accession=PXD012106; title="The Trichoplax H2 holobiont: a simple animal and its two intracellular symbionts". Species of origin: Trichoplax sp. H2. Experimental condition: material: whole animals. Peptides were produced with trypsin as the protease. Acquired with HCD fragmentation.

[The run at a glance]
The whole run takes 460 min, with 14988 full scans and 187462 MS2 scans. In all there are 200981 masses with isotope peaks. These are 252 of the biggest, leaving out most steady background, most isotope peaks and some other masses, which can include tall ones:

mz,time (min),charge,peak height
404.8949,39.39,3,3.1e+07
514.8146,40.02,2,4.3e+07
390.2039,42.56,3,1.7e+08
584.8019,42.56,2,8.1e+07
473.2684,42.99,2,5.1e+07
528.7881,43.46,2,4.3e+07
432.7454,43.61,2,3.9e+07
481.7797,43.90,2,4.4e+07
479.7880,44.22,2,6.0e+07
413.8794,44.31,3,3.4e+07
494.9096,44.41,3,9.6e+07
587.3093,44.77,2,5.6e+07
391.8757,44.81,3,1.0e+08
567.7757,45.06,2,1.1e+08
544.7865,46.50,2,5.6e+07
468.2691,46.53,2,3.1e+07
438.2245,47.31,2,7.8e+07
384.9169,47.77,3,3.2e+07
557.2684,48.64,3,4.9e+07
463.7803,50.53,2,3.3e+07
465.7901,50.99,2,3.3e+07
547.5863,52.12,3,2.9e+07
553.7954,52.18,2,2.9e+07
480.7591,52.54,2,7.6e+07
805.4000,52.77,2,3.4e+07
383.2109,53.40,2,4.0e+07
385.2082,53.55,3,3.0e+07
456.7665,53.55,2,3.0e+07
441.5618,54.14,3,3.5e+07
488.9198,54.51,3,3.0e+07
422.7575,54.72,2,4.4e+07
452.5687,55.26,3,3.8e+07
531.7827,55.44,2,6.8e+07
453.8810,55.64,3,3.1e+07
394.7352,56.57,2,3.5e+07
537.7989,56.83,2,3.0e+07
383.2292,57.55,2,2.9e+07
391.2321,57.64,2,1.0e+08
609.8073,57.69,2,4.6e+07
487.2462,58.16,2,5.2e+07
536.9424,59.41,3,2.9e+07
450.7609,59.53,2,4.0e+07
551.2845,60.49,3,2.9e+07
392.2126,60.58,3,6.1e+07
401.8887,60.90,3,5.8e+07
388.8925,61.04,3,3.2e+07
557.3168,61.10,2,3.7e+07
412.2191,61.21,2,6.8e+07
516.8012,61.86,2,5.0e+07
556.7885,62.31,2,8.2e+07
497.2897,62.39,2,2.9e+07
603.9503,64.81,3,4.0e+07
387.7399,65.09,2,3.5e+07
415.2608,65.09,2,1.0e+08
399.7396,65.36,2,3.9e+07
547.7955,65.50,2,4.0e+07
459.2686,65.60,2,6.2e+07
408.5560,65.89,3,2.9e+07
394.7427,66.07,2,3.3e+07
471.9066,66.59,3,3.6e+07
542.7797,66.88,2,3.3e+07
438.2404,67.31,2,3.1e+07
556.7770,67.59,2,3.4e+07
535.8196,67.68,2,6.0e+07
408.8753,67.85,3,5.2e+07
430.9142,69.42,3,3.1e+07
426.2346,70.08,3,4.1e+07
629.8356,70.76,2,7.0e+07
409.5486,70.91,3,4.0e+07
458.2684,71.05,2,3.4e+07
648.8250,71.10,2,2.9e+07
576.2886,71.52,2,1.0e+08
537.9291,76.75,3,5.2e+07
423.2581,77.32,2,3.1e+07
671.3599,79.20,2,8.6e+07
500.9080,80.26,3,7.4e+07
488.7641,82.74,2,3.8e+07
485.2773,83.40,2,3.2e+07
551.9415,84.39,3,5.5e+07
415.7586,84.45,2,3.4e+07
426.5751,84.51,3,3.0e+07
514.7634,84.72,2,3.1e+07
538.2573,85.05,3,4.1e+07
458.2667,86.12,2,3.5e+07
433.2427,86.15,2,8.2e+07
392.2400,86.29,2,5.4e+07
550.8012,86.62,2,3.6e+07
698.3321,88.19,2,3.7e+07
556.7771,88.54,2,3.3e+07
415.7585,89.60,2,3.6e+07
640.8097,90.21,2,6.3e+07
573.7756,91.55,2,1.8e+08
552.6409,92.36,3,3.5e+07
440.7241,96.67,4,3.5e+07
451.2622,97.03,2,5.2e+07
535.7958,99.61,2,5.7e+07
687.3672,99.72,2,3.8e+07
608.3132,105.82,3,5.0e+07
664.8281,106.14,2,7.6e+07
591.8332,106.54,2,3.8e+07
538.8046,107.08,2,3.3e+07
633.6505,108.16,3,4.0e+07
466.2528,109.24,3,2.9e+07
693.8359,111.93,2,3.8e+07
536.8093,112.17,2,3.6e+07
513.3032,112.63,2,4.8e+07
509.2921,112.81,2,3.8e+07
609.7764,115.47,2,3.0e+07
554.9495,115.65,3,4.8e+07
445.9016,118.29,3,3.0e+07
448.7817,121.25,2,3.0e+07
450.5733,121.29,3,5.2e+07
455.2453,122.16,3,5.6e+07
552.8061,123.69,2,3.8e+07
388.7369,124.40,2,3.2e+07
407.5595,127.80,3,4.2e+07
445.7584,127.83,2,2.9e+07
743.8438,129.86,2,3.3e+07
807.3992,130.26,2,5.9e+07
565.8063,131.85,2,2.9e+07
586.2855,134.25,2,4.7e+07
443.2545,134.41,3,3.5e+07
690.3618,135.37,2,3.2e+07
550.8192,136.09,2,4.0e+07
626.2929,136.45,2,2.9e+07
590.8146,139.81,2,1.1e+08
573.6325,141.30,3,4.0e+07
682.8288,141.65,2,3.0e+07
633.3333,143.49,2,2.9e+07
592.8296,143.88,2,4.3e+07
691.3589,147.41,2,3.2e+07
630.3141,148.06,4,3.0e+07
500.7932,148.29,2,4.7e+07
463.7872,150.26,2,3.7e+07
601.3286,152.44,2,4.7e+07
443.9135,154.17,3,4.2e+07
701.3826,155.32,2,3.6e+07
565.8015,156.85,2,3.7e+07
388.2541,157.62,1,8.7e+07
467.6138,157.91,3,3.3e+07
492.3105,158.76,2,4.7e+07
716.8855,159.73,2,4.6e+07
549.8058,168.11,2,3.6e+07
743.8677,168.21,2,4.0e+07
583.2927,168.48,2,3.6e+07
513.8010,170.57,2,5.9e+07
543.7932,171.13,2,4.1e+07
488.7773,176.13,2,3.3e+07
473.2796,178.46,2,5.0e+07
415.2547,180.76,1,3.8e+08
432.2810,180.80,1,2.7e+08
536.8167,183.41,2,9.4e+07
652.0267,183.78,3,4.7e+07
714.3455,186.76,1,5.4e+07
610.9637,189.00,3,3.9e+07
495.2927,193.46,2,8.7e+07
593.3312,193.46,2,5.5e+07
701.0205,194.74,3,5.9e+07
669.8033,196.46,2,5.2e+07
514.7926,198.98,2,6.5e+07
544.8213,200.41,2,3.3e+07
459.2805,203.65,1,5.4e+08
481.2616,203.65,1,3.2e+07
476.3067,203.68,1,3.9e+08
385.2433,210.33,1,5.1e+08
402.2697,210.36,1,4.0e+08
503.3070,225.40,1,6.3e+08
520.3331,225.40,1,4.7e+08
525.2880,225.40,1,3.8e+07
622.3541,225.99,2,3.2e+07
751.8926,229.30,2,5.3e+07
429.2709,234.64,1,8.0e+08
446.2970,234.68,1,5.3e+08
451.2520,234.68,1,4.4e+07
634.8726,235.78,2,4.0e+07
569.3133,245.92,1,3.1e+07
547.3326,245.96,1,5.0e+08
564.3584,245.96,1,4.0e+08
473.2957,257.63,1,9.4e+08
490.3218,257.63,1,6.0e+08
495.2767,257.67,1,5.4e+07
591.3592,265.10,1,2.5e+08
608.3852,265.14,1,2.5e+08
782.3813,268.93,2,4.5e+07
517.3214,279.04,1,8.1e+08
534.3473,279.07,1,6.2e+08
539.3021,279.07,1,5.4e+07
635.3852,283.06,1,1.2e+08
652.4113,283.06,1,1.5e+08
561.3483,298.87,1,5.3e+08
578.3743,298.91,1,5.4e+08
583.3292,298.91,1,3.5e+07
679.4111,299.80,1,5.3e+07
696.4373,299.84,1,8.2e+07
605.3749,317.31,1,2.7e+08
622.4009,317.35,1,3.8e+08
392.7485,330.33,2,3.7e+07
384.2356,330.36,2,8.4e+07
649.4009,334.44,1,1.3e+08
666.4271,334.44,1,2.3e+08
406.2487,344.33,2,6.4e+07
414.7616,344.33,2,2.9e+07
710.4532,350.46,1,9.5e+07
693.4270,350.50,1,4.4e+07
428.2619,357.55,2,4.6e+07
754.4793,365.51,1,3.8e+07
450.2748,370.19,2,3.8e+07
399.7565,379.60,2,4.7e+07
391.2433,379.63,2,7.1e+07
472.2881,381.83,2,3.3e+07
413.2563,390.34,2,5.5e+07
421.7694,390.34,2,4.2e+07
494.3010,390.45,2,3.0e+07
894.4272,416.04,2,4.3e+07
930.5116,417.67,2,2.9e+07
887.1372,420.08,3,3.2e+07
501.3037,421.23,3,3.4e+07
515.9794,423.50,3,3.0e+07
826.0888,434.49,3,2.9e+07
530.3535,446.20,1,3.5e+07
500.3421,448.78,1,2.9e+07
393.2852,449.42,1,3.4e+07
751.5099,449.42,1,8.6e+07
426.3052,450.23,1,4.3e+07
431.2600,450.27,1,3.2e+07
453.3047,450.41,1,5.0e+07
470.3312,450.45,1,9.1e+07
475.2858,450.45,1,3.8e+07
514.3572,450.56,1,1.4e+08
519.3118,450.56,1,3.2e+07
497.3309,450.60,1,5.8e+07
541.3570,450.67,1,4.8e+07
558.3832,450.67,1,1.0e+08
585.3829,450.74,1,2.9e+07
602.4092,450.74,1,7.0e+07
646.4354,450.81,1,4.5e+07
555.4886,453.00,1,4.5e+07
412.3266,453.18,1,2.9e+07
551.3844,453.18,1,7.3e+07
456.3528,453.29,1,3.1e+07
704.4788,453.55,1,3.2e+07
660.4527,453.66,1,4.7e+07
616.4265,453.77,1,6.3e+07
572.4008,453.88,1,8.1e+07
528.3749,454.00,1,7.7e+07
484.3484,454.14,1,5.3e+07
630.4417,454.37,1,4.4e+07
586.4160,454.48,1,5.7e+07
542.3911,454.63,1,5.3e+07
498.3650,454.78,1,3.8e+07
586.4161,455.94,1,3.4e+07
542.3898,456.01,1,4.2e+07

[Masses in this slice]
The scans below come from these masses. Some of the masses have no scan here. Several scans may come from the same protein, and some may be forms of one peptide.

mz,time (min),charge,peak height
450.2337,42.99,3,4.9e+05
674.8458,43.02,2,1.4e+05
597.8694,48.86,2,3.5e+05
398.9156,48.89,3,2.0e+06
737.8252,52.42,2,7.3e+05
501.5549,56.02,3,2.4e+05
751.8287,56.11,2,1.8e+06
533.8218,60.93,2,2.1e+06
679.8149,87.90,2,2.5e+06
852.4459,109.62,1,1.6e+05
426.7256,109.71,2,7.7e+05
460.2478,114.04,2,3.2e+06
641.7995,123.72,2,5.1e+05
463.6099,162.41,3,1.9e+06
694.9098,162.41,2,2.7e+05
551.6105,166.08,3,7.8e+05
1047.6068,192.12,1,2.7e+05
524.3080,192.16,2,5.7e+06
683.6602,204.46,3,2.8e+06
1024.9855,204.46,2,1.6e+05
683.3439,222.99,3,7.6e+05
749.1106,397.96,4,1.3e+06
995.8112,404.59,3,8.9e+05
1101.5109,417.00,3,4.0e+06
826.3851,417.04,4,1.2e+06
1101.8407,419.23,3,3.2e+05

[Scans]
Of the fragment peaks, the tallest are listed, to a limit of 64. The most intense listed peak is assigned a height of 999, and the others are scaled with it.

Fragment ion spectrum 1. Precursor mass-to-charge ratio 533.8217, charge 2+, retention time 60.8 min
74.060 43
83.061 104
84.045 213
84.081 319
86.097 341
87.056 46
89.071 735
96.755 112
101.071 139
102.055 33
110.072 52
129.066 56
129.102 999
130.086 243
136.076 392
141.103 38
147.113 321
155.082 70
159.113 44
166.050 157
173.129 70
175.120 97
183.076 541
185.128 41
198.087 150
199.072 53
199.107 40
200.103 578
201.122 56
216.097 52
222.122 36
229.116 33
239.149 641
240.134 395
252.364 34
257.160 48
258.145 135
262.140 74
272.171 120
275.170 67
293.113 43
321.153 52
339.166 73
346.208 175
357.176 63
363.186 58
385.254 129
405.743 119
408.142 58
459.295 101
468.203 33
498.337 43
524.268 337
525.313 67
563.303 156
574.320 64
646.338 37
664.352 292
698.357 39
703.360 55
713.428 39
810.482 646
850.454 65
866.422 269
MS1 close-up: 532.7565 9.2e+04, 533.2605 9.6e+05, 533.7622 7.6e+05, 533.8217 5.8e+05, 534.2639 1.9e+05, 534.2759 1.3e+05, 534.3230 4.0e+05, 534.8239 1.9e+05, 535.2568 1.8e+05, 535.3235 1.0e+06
Best match: QKPTNILPR (confidence 99%)
Identified fragments:
mz,ion
175.120,y1
272.171,y2
385.254,y3
498.337,y4
713.428,y6
810.482,y7
405.743,y7 2+
257.160,b2
239.149,b2-H2O
240.134,b2-NH3
101.071,a1
525.313,precursor-NH3 2+
74.060,immonium T
84.045,immonium Q-NH3
84.081,immonium K-NH3
86.097,immonium L/I
87.056,immonium N
Further peaks fit a co-eluting peptide: QSSVTSLTDK, 2+, precursor 533.28. Ions: y1 147.113, b2 216.097, y2 262.140, y3 363.186, y5 563.303, y6 664.352, b7 703.360, y8 850.454

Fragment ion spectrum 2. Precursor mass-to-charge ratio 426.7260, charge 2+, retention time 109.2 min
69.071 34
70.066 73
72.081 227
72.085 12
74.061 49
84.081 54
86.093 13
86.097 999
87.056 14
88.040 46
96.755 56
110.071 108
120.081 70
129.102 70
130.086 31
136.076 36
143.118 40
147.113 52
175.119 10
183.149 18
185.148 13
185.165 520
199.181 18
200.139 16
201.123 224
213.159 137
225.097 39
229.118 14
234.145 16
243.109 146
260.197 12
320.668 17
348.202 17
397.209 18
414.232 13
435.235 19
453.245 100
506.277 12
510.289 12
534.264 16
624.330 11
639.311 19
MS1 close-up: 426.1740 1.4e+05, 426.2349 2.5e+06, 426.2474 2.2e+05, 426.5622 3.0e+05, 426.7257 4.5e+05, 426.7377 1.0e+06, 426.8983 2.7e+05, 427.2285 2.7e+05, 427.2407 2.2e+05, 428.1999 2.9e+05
Best match: DLNLYSK (confidence 85%)
Identified fragments:
mz,ion
147.113,y1
234.145,y2
397.209,y3
510.289,y4
624.330,y5
229.118,b2
129.102,y1-H2O
130.086,y1-NH3
88.040,a1
201.123,a2
84.081,immonium K-NH3
86.097,immonium L/I
87.056,immonium N
136.076,immonium Y

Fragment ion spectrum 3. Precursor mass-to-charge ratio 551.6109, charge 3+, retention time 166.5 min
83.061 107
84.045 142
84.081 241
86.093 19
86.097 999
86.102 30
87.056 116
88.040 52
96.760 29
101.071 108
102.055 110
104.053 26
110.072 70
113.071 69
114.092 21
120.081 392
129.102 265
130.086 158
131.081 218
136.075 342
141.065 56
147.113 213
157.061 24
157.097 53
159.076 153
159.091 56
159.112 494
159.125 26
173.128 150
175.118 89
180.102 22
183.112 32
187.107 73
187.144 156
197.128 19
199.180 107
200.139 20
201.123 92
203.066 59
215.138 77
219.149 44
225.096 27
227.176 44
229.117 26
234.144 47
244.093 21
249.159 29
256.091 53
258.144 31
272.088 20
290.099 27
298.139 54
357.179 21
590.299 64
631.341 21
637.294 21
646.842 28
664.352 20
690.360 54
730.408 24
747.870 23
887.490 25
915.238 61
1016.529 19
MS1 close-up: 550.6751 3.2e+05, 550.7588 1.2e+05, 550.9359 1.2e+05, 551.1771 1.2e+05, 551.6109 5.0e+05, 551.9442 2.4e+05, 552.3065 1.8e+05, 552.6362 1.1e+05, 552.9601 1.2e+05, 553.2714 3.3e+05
Best match: ASDSLYENLDRLEK (confidence 99%)
Identified fragments:
mz,ion
147.113,y1
887.490,y7
1016.529,y8
590.299,y9 2+
646.842,y10 2+
690.360,y11 2+
747.870,y12 2+
159.076,b2
129.102,y1-H2O
130.086,y1-NH3
258.144,y2-H2O
141.065,b2-H2O
256.091,b3-H2O
131.081,a2
272.088,internal SDS-H2O
290.099,internal SDS
84.045,immonium E-H2O
84.081,immonium K-NH3
86.097,immonium L/I
87.056,immonium N
88.040,immonium D
102.055,immonium E
136.075,immonium Y

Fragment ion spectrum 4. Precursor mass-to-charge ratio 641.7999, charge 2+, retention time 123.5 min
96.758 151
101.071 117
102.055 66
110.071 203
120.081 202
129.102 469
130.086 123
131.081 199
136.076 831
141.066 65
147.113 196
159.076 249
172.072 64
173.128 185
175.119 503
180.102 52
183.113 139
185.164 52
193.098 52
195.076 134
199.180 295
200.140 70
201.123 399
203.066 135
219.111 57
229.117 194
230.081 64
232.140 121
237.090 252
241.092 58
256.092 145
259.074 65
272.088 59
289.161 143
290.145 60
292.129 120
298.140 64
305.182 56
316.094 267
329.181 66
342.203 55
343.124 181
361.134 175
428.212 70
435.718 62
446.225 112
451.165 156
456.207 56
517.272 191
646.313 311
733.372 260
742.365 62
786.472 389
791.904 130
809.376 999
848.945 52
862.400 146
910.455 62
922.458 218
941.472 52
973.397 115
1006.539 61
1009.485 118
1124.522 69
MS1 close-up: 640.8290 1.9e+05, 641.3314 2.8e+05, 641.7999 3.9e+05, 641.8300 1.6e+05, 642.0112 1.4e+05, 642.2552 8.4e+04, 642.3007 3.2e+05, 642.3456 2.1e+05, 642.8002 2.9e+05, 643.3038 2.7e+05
Relative to scan 3, the neutral mass is about 370.23 Da lighter. The peaks in common include that scan's b2. Moved by the same mass: that scan's y7 to 517.272 (y4 here), y8 to 646.313 (y5 here).
Best match: ASDSLYENLDR (confidence 99%)
Identified fragments:
mz,ion
175.119,y1
290.145,y2
517.272,y4
646.313,y5
809.376,y6
922.458,y7
1009.485,y8
1124.522,y9
159.076,b2
361.134,b4
141.066,b2-H2O
256.092,b3-H2O
343.124,b4-H2O
456.207,b5-H2O
131.081,a2
173.128,internal SL-CO
183.113,internal SL-H2O
201.123,internal SL
203.066,internal SD
229.117,internal LD
102.055,immonium E
136.076,immonium Y

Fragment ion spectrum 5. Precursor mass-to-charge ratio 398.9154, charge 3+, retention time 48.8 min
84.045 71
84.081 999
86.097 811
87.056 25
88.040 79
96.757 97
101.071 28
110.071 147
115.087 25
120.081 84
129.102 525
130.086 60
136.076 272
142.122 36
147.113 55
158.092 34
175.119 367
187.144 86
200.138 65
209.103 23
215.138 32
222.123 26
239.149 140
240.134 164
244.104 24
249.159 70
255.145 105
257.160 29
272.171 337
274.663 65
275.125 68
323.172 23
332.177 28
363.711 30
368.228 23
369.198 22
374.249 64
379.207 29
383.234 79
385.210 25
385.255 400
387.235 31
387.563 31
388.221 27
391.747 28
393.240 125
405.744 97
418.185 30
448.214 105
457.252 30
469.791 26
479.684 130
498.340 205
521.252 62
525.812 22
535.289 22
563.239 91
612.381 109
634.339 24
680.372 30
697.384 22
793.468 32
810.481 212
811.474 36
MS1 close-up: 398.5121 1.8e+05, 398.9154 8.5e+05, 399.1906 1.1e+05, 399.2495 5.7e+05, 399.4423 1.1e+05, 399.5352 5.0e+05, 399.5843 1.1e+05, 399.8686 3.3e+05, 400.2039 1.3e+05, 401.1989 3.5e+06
Compared with scan 1, this peptide measures about 128.10 Da heavier. Shared peaks include that scan's y1, y2 and y4. Shifted by that mass, divided by the ion's charge: scan 1's b2 to 385.255 (b3 here), y7 2+ to 469.791 (y8 2+ here).
Best match: KQKPTNILPR (confidence 99%)
Identified fragments:
mz,ion
175.119,y1
272.171,y2
498.340,y4
612.381,y5
469.791,y8 2+
257.160,b2
385.255,b3
810.481,b7
405.744,b7 2+
158.092,y1-NH3
255.145,y2-NH3
239.149,b2-H2O
240.134,b2-NH3
120.081,b2-H2O 2+
368.228,b3-NH3
680.372,b6-NH3
393.240,precursor-NH3 3+
84.045,immonium Q-NH3
84.081,immonium K-NH3
86.097,immonium L/I
87.056,immonium N
101.071,immonium Q

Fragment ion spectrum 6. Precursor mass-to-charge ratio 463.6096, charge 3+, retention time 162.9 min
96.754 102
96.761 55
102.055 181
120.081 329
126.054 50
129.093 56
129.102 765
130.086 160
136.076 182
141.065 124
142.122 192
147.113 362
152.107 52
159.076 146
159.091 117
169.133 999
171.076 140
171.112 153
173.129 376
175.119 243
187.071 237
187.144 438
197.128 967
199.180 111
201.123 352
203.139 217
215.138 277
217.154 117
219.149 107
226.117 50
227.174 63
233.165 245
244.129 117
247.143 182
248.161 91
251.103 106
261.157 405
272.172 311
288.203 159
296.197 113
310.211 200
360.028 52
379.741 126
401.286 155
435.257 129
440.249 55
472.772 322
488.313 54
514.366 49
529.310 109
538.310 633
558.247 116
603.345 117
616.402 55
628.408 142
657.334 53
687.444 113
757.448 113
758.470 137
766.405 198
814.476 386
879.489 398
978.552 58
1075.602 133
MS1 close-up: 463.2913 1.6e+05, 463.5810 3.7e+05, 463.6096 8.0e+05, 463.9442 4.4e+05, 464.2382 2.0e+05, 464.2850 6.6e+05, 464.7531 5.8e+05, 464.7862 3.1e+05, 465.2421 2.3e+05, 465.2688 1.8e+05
Best match: ITVPVLYDKVNK (confidence 99%)
Identified fragments:
mz,ion
147.113,y1
261.157,y2
488.313,y4
603.345,y5
766.405,y6
879.489,y7
440.249,y7 2+
978.552,y8
1075.602,y9
538.310,y9 2+
215.138,b2
129.102,y1-H2O
130.086,y1-NH3
244.129,y2-NH3
529.310,y9-H2O 2+
197.128,b2-H2O
296.197,b3-H2O
187.144,a2
310.211,internal PVL
136.076,immonium Y

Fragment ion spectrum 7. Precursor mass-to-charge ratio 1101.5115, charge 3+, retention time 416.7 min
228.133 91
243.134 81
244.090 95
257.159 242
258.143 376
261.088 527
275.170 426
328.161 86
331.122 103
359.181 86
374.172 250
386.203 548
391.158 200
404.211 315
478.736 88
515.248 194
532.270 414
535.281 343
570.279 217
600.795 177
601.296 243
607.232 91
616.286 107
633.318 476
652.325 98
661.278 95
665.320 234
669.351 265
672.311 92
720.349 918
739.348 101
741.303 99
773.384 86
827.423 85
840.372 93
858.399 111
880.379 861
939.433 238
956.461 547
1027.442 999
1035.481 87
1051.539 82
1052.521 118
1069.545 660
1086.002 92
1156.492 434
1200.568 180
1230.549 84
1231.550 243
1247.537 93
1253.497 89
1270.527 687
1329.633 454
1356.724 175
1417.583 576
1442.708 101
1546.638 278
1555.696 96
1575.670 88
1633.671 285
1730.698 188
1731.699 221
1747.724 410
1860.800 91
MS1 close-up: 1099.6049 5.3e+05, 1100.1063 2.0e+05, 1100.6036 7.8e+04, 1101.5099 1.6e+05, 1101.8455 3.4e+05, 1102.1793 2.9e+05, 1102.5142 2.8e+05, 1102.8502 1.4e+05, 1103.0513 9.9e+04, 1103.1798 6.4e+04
Best match: VIVNNESAEIMEILNSEFNEFC(+57.02)STQEQK (confidence 99%)
Identified fragments:
mz,ion
275.170,y2
404.211,y3
532.270,y4
633.318,y5
720.349,y6
880.379,y7
1027.442,y8
1156.492,y9
1270.527,y10
1417.583,y11
1546.638,y12
1633.671,y13
1747.724,y14
1860.800,y15
669.351,b6
827.423,b8
956.461,b9
1069.545,b10
1329.633,b12
1442.708,b13
257.159,y2-H2O
258.143,y2-NH3
386.203,y3-H2O
515.248,y4-NH3
616.286,y5-NH3
1253.497,y10-NH3
1730.698,y14-NH3
652.325,b6-NH3
939.433,b9-NH3
1051.539,b10-H2O
1052.521,b10-NH3
228.133,internal LN
243.134,internal EI
244.090,internal NE
261.088,internal ME
328.161,internal VNN
331.122,internal NES
374.172,internal EIM
391.158,internal EFN
1731.699,y14-NH3 13C

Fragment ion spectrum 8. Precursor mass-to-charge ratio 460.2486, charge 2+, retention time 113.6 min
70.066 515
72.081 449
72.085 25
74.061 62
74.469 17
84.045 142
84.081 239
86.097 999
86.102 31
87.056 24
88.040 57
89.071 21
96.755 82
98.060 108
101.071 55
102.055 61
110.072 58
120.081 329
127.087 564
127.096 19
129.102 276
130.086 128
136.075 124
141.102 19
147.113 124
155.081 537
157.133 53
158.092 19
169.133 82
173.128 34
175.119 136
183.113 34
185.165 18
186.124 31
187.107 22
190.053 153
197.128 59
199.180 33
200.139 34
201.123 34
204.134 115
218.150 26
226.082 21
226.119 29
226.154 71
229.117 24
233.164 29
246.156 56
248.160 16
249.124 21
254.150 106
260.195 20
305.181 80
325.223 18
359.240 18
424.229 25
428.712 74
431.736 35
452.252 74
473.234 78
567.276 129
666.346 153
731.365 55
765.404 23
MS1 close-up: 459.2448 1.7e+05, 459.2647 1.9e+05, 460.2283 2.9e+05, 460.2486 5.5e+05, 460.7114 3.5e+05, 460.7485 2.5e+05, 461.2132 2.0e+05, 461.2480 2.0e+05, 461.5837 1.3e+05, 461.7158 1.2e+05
Best match: GPVVDFTGK (confidence 99%)
Identified fragments:
mz,ion
147.113,y1
204.134,y2
305.181,y3
452.252,y4
567.276,y5
666.346,y6
765.404,y7
431.736,y8 2+
155.081,b2
254.150,b3
129.102,y1-H2O
130.086,y1-NH3
186.124,y2-H2O
187.107,y2-NH3
127.087,a2
226.154,a3
169.133,internal PV-CO
197.128,internal PV
249.124,internal FT
70.066,immonium P
72.081,immonium V
74.061,immonium T
84.081,immonium K-NH3
88.040,immonium D
120.081,immonium F

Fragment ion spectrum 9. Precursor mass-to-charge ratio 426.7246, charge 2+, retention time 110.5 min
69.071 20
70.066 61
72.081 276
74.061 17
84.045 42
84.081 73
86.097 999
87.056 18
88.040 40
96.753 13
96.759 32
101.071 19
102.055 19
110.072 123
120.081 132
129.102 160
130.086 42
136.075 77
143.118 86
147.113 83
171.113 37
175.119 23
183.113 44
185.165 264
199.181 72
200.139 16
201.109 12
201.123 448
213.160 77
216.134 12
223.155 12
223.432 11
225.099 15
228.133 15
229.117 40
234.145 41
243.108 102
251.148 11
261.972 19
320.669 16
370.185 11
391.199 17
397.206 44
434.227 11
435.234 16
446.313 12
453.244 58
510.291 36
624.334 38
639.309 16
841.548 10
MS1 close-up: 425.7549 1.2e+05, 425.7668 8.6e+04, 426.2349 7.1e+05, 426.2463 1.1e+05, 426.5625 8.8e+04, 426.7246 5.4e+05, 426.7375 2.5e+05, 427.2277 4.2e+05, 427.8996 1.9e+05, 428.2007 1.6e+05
The same precursor as scan 2. Recurring here: scan 2's b2, y1, y2, y3, y4 and y5.
Best match: DLNLYSK (confidence 80%)
Identified fragments:
mz,ion
147.113,y1
234.145,y2
397.206,y3
510.291,y4
624.334,y5
229.117,b2
129.102,y1-H2O
130.086,y1-NH3
216.134,y2-H2O
88.040,a1
201.123,a2
200.139,internal LN-CO
228.133,internal LN
391.199,internal NLY
84.081,immonium K-NH3
86.097,immonium L/I
87.056,immonium N
136.075,immonium Y

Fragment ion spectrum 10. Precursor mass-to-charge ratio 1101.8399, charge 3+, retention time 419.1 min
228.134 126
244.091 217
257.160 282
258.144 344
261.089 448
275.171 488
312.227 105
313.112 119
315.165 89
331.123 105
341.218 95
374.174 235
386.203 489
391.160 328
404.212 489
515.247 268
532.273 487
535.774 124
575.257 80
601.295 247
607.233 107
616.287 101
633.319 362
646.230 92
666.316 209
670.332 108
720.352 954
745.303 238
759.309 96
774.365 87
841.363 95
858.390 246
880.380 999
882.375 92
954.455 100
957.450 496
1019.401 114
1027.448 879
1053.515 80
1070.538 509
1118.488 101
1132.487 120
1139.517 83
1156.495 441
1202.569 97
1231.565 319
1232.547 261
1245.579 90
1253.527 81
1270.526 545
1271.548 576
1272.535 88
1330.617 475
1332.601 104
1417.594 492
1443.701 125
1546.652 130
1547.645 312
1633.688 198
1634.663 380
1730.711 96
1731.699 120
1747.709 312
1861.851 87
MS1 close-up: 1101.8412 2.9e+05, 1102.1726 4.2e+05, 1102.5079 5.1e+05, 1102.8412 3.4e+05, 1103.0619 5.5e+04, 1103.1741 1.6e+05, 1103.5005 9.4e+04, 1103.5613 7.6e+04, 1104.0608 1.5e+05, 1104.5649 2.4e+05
Best match: VIVNN(+0.98)ESAEIMEILNSEFNEFC(+57.02)STQEQK (confidence 50%) / VIVN(+0.98)NESAEIMEILNSEFNEFC(+57.02)STQEQK (confidence 45%)
Identified fragments under the best match:
mz,ion
275.171,y2
404.212,y3
532.273,y4
633.319,y5
720.352,y6
880.380,y7
1027.448,y8
1156.495,y9
1270.526,y10
1417.594,y11
1546.652,y12
1633.688,y13
1747.709,y14
312.227,b3
670.332,b6
957.450,b9
1070.538,b10
1330.617,b12
1443.701,b13
257.160,y2-H2O
258.144,y2-NH3
386.203,y3-H2O
515.247,y4-NH3
616.287,y5-NH3
1730.711,y14-NH3
1053.515,b10-NH3
228.134,internal LN
244.091,internal NE
261.089,internal ME
313.112,internal NSE-H2O
315.165,internal LNS
331.123,internal NSE
341.218,internal ILN
374.174,internal EIM
391.160,internal EFN

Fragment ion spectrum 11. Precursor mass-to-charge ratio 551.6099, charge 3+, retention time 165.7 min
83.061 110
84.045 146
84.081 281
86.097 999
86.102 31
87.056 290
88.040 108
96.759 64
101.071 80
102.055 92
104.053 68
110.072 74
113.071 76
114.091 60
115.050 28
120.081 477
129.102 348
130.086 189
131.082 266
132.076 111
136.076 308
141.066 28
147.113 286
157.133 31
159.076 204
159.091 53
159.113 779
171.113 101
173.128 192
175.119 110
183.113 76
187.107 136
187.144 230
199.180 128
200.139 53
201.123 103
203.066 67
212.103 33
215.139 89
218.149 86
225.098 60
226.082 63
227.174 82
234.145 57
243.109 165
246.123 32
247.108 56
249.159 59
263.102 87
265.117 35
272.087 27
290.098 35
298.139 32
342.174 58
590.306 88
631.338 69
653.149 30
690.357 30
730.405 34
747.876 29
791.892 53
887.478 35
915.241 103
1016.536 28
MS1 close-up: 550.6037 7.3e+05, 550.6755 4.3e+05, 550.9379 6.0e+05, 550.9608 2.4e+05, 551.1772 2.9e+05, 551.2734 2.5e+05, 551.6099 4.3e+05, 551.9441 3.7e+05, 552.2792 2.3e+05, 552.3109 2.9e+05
The same precursor as scan 3. Recurring here: that scan's b2, y1, y8, y9 2+, y11 2+ and y12 2+.
Best match: ASDSLYENLDRLEK (confidence 90%)
Identified fragments:
mz,ion
147.113,y1
1016.536,y8
590.306,y9 2+
690.357,y11 2+
747.876,y12 2+
159.076,b2
129.102,y1-H2O
130.086,y1-NH3
141.066,b2-H2O
131.082,a2
272.087,internal SDS-H2O
290.098,internal SDS
84.045,immonium E-H2O
84.081,immonium K-NH3
86.097,immonium L/I
87.056,immonium N
88.040,immonium D
102.055,immonium E
136.076,immonium Y

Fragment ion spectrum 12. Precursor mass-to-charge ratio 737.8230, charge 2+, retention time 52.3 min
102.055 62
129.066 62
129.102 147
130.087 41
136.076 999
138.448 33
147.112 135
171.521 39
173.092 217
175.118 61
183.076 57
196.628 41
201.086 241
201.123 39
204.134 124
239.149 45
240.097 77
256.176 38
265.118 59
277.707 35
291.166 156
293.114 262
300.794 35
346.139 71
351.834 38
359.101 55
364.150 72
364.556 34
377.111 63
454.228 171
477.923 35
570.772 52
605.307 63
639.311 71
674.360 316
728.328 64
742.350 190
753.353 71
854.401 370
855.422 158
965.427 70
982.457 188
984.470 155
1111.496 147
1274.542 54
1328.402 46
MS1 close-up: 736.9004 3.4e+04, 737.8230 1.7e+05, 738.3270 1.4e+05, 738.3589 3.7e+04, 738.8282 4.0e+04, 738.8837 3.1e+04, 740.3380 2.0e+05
Best match: EAYEQTNANYSGK (confidence 99%)
Identified fragments:
mz,ion
147.112,y1
204.134,y2
291.166,y3
454.228,y4
639.311,y6
753.353,y7
854.401,y8
982.457,y9
1111.496,y10
1274.542,y11
201.086,b2
364.150,b3
129.102,y1-H2O
130.087,y1-NH3
965.427,y9-NH3
183.076,b2-H2O
346.139,b3-H2O
102.055,a1
173.092,a2
265.118,internal YE-CO
293.114,internal YE
136.076,immonium Y

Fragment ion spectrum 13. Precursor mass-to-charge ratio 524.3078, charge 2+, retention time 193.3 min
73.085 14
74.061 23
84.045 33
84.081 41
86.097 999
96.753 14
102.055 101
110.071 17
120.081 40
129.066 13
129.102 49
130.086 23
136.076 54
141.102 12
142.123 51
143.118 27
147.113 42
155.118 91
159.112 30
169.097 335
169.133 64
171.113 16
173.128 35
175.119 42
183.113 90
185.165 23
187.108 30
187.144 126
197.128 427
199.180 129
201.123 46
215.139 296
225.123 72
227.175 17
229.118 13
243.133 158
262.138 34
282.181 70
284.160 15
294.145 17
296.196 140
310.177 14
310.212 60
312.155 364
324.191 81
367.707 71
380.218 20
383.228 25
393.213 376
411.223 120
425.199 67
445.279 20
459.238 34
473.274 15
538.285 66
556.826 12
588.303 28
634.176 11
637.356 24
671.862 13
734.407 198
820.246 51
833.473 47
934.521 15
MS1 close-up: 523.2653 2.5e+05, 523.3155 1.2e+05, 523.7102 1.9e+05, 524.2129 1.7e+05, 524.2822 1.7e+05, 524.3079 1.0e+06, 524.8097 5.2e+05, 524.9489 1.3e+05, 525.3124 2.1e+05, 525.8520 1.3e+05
Against scan 6, this peptide measures about 341.21 Da lighter. Recurring here: that scan's b2 and y1. Moved by the same mass: scan 6's y5 to 262.138 (y2 here), y6 to 425.199 (y3 here), y7 to 538.285 (y4 here), y8 to 637.356 (y5 here), y9 to 734.407 (y6 here).
Best match: ITVPVLYDK (confidence 99%)
Identified fragments:
mz,ion
147.113,y1
262.138,y2
425.199,y3
538.285,y4
637.356,y5
734.407,y6
367.707,y6 2+
833.473,y7
934.521,y8
215.139,b2
129.102,y1-H2O
130.086,y1-NH3
310.177,y5-H2O 2+
197.128,b2-H2O
296.196,b3-H2O
187.144,a2
173.128,internal TV-CO
183.113,internal TV-H2O
201.123,internal TV
310.212,internal PVL
473.274,internal PVLY
588.303,internal PVLYD
74.061,immonium T
84.081,immonium K-NH3
86.097,immonium L/I
136.076,immonium Y

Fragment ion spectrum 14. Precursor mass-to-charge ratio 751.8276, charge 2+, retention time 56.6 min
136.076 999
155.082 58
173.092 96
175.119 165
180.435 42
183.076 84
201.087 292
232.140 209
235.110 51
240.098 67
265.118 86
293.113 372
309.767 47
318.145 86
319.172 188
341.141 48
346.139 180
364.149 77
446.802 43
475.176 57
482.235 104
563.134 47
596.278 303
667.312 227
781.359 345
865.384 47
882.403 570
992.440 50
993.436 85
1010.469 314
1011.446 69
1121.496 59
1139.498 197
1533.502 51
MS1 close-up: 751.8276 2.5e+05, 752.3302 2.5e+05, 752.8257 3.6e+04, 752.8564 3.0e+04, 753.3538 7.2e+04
Best match: EAYEQTNANYSGR (confidence 99%)
Identified fragments:
mz,ion
175.119,y1
232.140,y2
319.172,y3
482.235,y4
596.278,y5
667.312,y6
781.359,y7
882.403,y8
1010.469,y9
1139.498,y10
201.087,b2
364.149,b3
865.384,y8-NH3
992.440,y9-H2O
993.436,y9-NH3
1121.496,y10-H2O
183.076,b2-H2O
346.139,b3-H2O
475.176,b4-H2O
173.092,a2
265.118,internal YE-CO
293.113,internal YE
136.076,immonium Y

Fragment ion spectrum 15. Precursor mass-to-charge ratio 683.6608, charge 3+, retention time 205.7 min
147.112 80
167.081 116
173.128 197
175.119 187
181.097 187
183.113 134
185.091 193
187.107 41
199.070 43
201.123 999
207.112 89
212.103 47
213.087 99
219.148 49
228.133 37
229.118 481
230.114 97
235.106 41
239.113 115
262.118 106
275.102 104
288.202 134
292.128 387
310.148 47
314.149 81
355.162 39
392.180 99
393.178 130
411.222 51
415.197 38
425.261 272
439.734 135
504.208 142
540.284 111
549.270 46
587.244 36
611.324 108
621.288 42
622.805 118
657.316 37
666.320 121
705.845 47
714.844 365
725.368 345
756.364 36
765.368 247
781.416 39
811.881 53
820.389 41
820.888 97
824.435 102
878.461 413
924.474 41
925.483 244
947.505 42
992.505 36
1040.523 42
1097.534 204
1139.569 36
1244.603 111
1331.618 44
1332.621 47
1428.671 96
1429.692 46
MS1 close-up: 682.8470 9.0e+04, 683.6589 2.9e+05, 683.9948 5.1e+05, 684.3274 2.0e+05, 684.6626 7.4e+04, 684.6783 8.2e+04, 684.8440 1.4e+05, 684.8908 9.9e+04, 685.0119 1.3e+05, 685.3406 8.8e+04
Best match: DLYQTPSFGDTVNADHIR (confidence 99%)
Identified fragments:
mz,ion
175.119,y1
288.202,y2
425.261,y3
540.284,y4
611.324,y5
725.368,y6
824.435,y7
925.483,y8
1097.534,y10
549.270,y10 2+
1244.603,y11
622.805,y11 2+
1331.618,y12
666.320,y12 2+
1428.671,y13
714.844,y13 2+
765.368,y14 2+
229.118,b2
392.180,b3
621.288,b5
657.316,y12-H2O 2+
705.845,y13-H2O 2+
756.364,y14-H2O 2+
820.389,y15-H2O 2+
820.888,y15-NH3 2+
201.123,a2
167.081,internal PS-H2O
185.091,internal PS
207.112,internal SF-CO
212.103,internal QT-H2O
230.114,internal QT
235.106,internal SF
292.128,internal YQ
393.178,internal YQT
504.208,internal PSFGD
1332.621,y12 13C

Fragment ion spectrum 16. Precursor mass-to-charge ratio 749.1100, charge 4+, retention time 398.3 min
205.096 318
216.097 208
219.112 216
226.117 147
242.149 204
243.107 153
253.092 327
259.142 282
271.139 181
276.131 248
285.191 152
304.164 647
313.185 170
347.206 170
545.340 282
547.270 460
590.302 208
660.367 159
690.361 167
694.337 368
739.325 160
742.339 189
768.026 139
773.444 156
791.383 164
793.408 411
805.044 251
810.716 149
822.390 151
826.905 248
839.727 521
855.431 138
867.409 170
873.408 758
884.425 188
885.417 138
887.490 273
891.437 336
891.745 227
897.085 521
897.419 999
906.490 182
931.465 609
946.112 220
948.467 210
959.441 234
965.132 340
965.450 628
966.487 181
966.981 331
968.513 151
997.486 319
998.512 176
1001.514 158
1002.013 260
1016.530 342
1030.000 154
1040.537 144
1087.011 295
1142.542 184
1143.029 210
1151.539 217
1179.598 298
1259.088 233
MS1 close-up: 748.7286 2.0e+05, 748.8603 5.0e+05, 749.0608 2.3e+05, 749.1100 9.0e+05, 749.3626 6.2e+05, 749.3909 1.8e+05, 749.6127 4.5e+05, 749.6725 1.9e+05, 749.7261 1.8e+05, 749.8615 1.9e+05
Best match: VGFATSQENYDKASDSLYENLDRLEK at M+1 (confidence 99%)
Identified fragments:
mz,ion
545.340,y4
660.367,y5
773.444,y6
887.490,y7
1016.530,y8
1179.598,y9
590.302,y9 2+
690.361,y11 2+
791.383,y13 2+
826.905,y14 2+
948.467,y16 2+
1030.000,y17 2+
1087.011,y18 2+
1151.539,y19 2+
768.026,y19 3+
810.716,y20 3+
1259.088,y21 2+
839.727,y21 3+
873.408,y22 3+
897.085,y23 3+
946.112,y24 3+
304.164,b3
998.512,y8-H2O
1142.542,y19-H2O 2+
1143.029,y19-NH3 2+
205.096,internal GF
216.097,internal SQ
219.112,internal FA
276.131,internal GFA
897.419,y23 3+ 13C

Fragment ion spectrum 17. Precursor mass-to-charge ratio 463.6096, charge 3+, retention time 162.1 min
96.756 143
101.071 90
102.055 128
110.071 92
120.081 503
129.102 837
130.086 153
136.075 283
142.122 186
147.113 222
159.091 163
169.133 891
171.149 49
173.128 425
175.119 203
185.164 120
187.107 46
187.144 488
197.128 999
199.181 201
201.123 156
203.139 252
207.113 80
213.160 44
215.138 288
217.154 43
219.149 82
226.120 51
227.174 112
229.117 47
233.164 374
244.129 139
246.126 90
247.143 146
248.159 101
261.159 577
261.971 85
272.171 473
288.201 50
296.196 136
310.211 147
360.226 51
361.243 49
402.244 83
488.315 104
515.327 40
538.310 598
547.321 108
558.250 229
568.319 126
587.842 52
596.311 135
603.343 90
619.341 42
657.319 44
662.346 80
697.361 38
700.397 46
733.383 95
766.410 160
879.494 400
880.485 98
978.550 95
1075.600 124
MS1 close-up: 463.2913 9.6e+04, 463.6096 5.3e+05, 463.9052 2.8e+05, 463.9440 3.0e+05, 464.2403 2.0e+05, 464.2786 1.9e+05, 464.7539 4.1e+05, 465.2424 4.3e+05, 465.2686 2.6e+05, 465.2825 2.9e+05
Same precursor as scan 6. Recurring here: that scan's y2, y4, y5, y6, y7, y8, y9 and y9 2+.
Best match: ITVPVLYDKVNK (confidence 99%)
Identified fragments:
mz,ion
147.113,y1
261.159,y2
360.226,y3
488.315,y4
603.343,y5
766.410,y6
879.494,y7
978.550,y8
1075.600,y9
538.310,y9 2+
587.842,y10 2+
215.138,b2
129.102,y1-H2O
130.086,y1-NH3
244.129,y2-NH3
197.128,b2-H2O
296.196,b3-H2O
187.144,a2
310.211,internal PVL
136.075,immonium Y

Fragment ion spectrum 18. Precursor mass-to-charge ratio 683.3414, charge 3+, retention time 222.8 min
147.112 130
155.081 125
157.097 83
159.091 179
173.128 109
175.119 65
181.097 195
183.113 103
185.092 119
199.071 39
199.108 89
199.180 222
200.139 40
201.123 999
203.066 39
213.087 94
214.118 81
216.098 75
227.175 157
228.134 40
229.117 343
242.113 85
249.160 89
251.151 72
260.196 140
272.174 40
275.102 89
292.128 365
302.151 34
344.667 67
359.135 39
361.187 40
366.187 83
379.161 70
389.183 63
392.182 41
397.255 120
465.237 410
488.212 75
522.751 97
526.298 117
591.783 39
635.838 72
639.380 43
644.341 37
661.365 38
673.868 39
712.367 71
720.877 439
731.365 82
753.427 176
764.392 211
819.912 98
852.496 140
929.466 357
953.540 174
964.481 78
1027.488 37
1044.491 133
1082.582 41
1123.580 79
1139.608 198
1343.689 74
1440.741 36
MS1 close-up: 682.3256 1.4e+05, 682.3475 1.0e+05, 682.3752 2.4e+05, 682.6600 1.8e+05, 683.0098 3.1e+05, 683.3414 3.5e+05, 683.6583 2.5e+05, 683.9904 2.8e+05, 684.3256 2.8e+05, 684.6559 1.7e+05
Best match: DLYQSPGFGETVNIEHIK at M+1 (confidence 98%)
Identified fragments:
mz,ion
147.112,y1
260.196,y2
397.255,y3
526.298,y4
639.380,y5
753.427,y6
852.496,y7
953.540,y8
1082.582,y9
1139.608,y10
1343.689,y12
1440.741,y13
720.877,y13 2+
764.392,y14 2+
229.117,b2
392.182,b3
712.367,y13-NH3 2+
819.912,y15-NH3 2+
201.123,a2
155.081,internal PG
157.097,internal SP-CO
185.092,internal SP
200.139,internal NI-CO
214.118,internal VN
216.098,internal QS
228.134,internal NI
242.113,internal SPG
251.151,internal HI
292.128,internal YQ
302.151,internal PGF
379.161,internal YQS
389.183,internal SPGF
488.212,internal PGFGE

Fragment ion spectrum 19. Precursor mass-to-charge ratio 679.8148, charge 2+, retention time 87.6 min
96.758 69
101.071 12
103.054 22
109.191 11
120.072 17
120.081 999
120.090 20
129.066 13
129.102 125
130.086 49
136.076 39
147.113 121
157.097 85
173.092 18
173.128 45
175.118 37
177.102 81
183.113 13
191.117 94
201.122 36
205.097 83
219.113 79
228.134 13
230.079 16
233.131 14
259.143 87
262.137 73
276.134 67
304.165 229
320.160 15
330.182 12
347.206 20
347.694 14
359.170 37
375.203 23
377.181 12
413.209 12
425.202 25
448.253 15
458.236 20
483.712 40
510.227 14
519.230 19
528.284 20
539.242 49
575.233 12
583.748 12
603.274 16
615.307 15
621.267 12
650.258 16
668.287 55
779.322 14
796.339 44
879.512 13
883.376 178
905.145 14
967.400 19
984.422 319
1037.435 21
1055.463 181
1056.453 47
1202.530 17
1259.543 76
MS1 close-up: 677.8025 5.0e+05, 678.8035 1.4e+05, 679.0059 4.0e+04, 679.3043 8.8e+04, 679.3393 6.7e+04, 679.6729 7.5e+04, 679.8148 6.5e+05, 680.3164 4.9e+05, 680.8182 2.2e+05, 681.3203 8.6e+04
Best match: VGFATSQENYDK (confidence 99%)
Identified fragments:
mz,ion
147.113,y1
262.137,y2
425.202,y3
539.242,y4
668.287,y5
796.339,y6
883.376,y7
984.422,y8
1055.463,y9
1202.530,y10
1259.543,y11
157.097,b2
304.165,b3
375.203,b4
130.086,y1-NH3
779.322,y6-NH3
967.400,y8-NH3
483.712,y8-H2O 2+
519.230,y9-H2O 2+
621.267,y11-H2O 2+
458.236,b5-H2O
129.102,a2
347.206,a4
173.092,internal AT
177.102,internal GF-CO
191.117,internal FA-CO
205.097,internal GF
219.113,internal FA
276.134,internal GFA
320.160,internal FAT
377.181,internal GFAT
101.071,immonium Q
120.081,immonium F
136.076,immonium Y

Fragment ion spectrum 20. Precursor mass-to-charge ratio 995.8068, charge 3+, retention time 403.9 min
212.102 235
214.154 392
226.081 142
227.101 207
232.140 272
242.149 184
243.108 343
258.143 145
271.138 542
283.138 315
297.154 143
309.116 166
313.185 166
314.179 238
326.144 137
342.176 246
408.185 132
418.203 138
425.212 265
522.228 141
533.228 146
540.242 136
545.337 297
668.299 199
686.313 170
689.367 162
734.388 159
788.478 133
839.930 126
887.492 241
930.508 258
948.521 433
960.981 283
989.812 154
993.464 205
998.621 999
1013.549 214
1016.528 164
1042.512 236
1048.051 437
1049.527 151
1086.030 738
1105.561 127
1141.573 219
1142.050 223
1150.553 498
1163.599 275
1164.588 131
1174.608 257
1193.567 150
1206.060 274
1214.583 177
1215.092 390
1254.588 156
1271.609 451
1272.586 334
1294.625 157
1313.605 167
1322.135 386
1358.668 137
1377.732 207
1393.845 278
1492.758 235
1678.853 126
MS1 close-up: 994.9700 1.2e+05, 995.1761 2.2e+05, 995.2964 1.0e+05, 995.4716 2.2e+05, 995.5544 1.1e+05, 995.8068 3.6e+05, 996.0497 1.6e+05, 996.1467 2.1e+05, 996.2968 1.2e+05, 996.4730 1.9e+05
Best match: VGNATDQESYNQSVDTLFENLDRLEK (confidence 99%)
Identified fragments:
mz,ion
545.337,y4
887.492,y7
1016.528,y8
1163.599,y9
1377.732,y11
689.367,y11 2+
1492.758,y12
1678.853,y14
839.930,y14 2+
960.981,y16 2+
1042.512,y17 2+
1086.030,y18 2+
1150.553,y19 2+
1214.583,y20 2+
271.138,b3
342.176,b4
686.313,b7
258.143,y2-H2O
1206.060,y20-NH3 2+
1313.605,y22-H2O 2+
425.212,b5-H2O
540.242,b6-H2O
668.299,b7-H2O
314.179,a4
243.108,internal GNA
1215.092,y20 2+ 13C

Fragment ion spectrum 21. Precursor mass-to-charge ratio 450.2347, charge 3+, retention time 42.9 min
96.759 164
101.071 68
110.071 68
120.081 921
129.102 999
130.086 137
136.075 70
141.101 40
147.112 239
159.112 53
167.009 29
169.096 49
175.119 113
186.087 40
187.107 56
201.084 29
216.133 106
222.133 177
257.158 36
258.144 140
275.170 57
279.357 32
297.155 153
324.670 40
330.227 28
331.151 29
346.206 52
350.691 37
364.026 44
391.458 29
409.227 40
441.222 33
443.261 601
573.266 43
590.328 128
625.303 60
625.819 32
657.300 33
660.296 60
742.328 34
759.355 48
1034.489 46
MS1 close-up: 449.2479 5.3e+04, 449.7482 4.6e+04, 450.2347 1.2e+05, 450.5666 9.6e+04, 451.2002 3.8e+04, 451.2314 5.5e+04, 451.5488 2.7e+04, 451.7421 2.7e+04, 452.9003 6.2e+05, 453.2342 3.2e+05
Best match: VSKDGSGQFPAQK (confidence 99%)
Identified fragments:
mz,ion
147.112,y1
275.170,y2
346.206,y3
443.261,y4
222.133,y4 2+
590.328,y5
1034.489,y10
625.303,y12 2+
187.107,b2
759.355,b8
129.102,y1-H2O
130.086,y1-NH3
257.158,y2-H2O
258.144,y2-NH3
169.096,b2-H2O
742.328,b8-NH3
159.112,a2
186.087,internal GQ
216.133,internal SK
297.155,internal PAQ
101.071,immonium Q
120.081,immonium F

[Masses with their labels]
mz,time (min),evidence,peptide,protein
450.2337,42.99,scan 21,VSKDGSGQFPAQK,GST C-terminal domain-containing protein (B3RX27)
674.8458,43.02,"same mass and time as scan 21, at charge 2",VSKDGSGQFPAQK,GST C-terminal domain-containing protein (B3RX27)
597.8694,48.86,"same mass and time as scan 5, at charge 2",KQKPTNILPR,GST C-terminal domain-containing protein (B3RX27)
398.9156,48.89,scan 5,KQKPTNILPR,GST C-terminal domain-containing protein (B3RX27)
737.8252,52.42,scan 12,EAYEQTNANYSGK,GST C-terminal domain-containing protein (B3RX27)
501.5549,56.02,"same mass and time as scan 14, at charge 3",EAYEQTNANYSGR,a variant or close relative of GST C-terminal domain-containing protein (B3RX27)
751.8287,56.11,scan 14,EAYEQTNANYSGR,a variant or close relative of GST C-terminal domain-containing protein (B3RX27)
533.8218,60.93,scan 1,QKPTNILPR,GST C-terminal domain-containing protein (B3RX27)
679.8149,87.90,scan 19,VGFATSQENYDK,GST C-terminal domain-containing protein (B3RX27)
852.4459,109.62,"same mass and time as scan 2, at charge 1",DLNLYSK,GST C-terminal domain-containing protein (B3RX27)
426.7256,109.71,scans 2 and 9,DLNLYSK,GST C-terminal domain-containing protein (B3RX27)
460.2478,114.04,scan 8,GPVVDFTGK,a variant or close relative of GST C-terminal domain-containing protein (B3RX27)
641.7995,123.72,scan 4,ASDSLYENLDR,GST C-terminal domain-containing protein (B3RX27)
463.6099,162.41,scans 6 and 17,ITVPVLYDKVNK,GST C-terminal domain-containing protein (B3RX27)
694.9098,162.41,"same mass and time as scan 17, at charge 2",ITVPVLYDKVNK,GST C-terminal domain-containing protein (B3RX27)
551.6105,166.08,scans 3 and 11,ASDSLYENLDRLEK,GST C-terminal domain-containing protein (B3RX27)
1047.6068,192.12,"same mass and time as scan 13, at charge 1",ITVPVLYDK,GST C-terminal domain-containing protein (B3RX27)
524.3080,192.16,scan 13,ITVPVLYDK,GST C-terminal domain-containing protein (B3RX27)
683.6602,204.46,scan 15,DLYQTPSFGDTVNADHIR,GST C-terminal domain-containing protein (B3RX27)
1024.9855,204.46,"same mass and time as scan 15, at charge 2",DLYQTPSFGDTVNADHIR,GST C-terminal domain-containing protein (B3RX27)
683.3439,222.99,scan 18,DLYQSPGFGETVNIEHIK at M+1,a variant or close relative of GST C-terminal domain-containing protein (B3RX27)
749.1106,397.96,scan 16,VGFATSQENYDKASDSLYENLDRLEK at M+1,GST C-terminal domain-containing protein (B3RX27)
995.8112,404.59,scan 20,VGNATDQESYNQSVDTLFENLDRLEK,a variant or close relative of GST C-terminal domain-containing protein (B3RX27)
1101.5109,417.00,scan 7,VIVNNESAEIMEILNSEFNEFC(+57.02)STQEQK,GST C-terminal domain-containing protein (B3RX27)
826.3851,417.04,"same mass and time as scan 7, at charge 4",VIVNNESAEIMEILNSEFNEFC(+57.02)STQEQK,GST C-terminal domain-containing protein (B3RX27)
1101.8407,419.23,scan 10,VIVNN(+0.98)ESAEIMEILNSEFNEFC(+57.02)STQEQK (site uncertain),GST C-terminal domain-containing protein (B3RX27)

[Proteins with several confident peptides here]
- Scans 1, 2, 3, 4, 5, 6, 7, 8, 10, 11, 12, 13, 14, 15, 16, 17, 18, 19, 20 and 21: 17 peptides of GST C-terminal domain-containing protein (TRIADDRAFT_25481, B3RX27, Trichoplax adhaerens) or of its close relatives. Scan 9 may belong here too.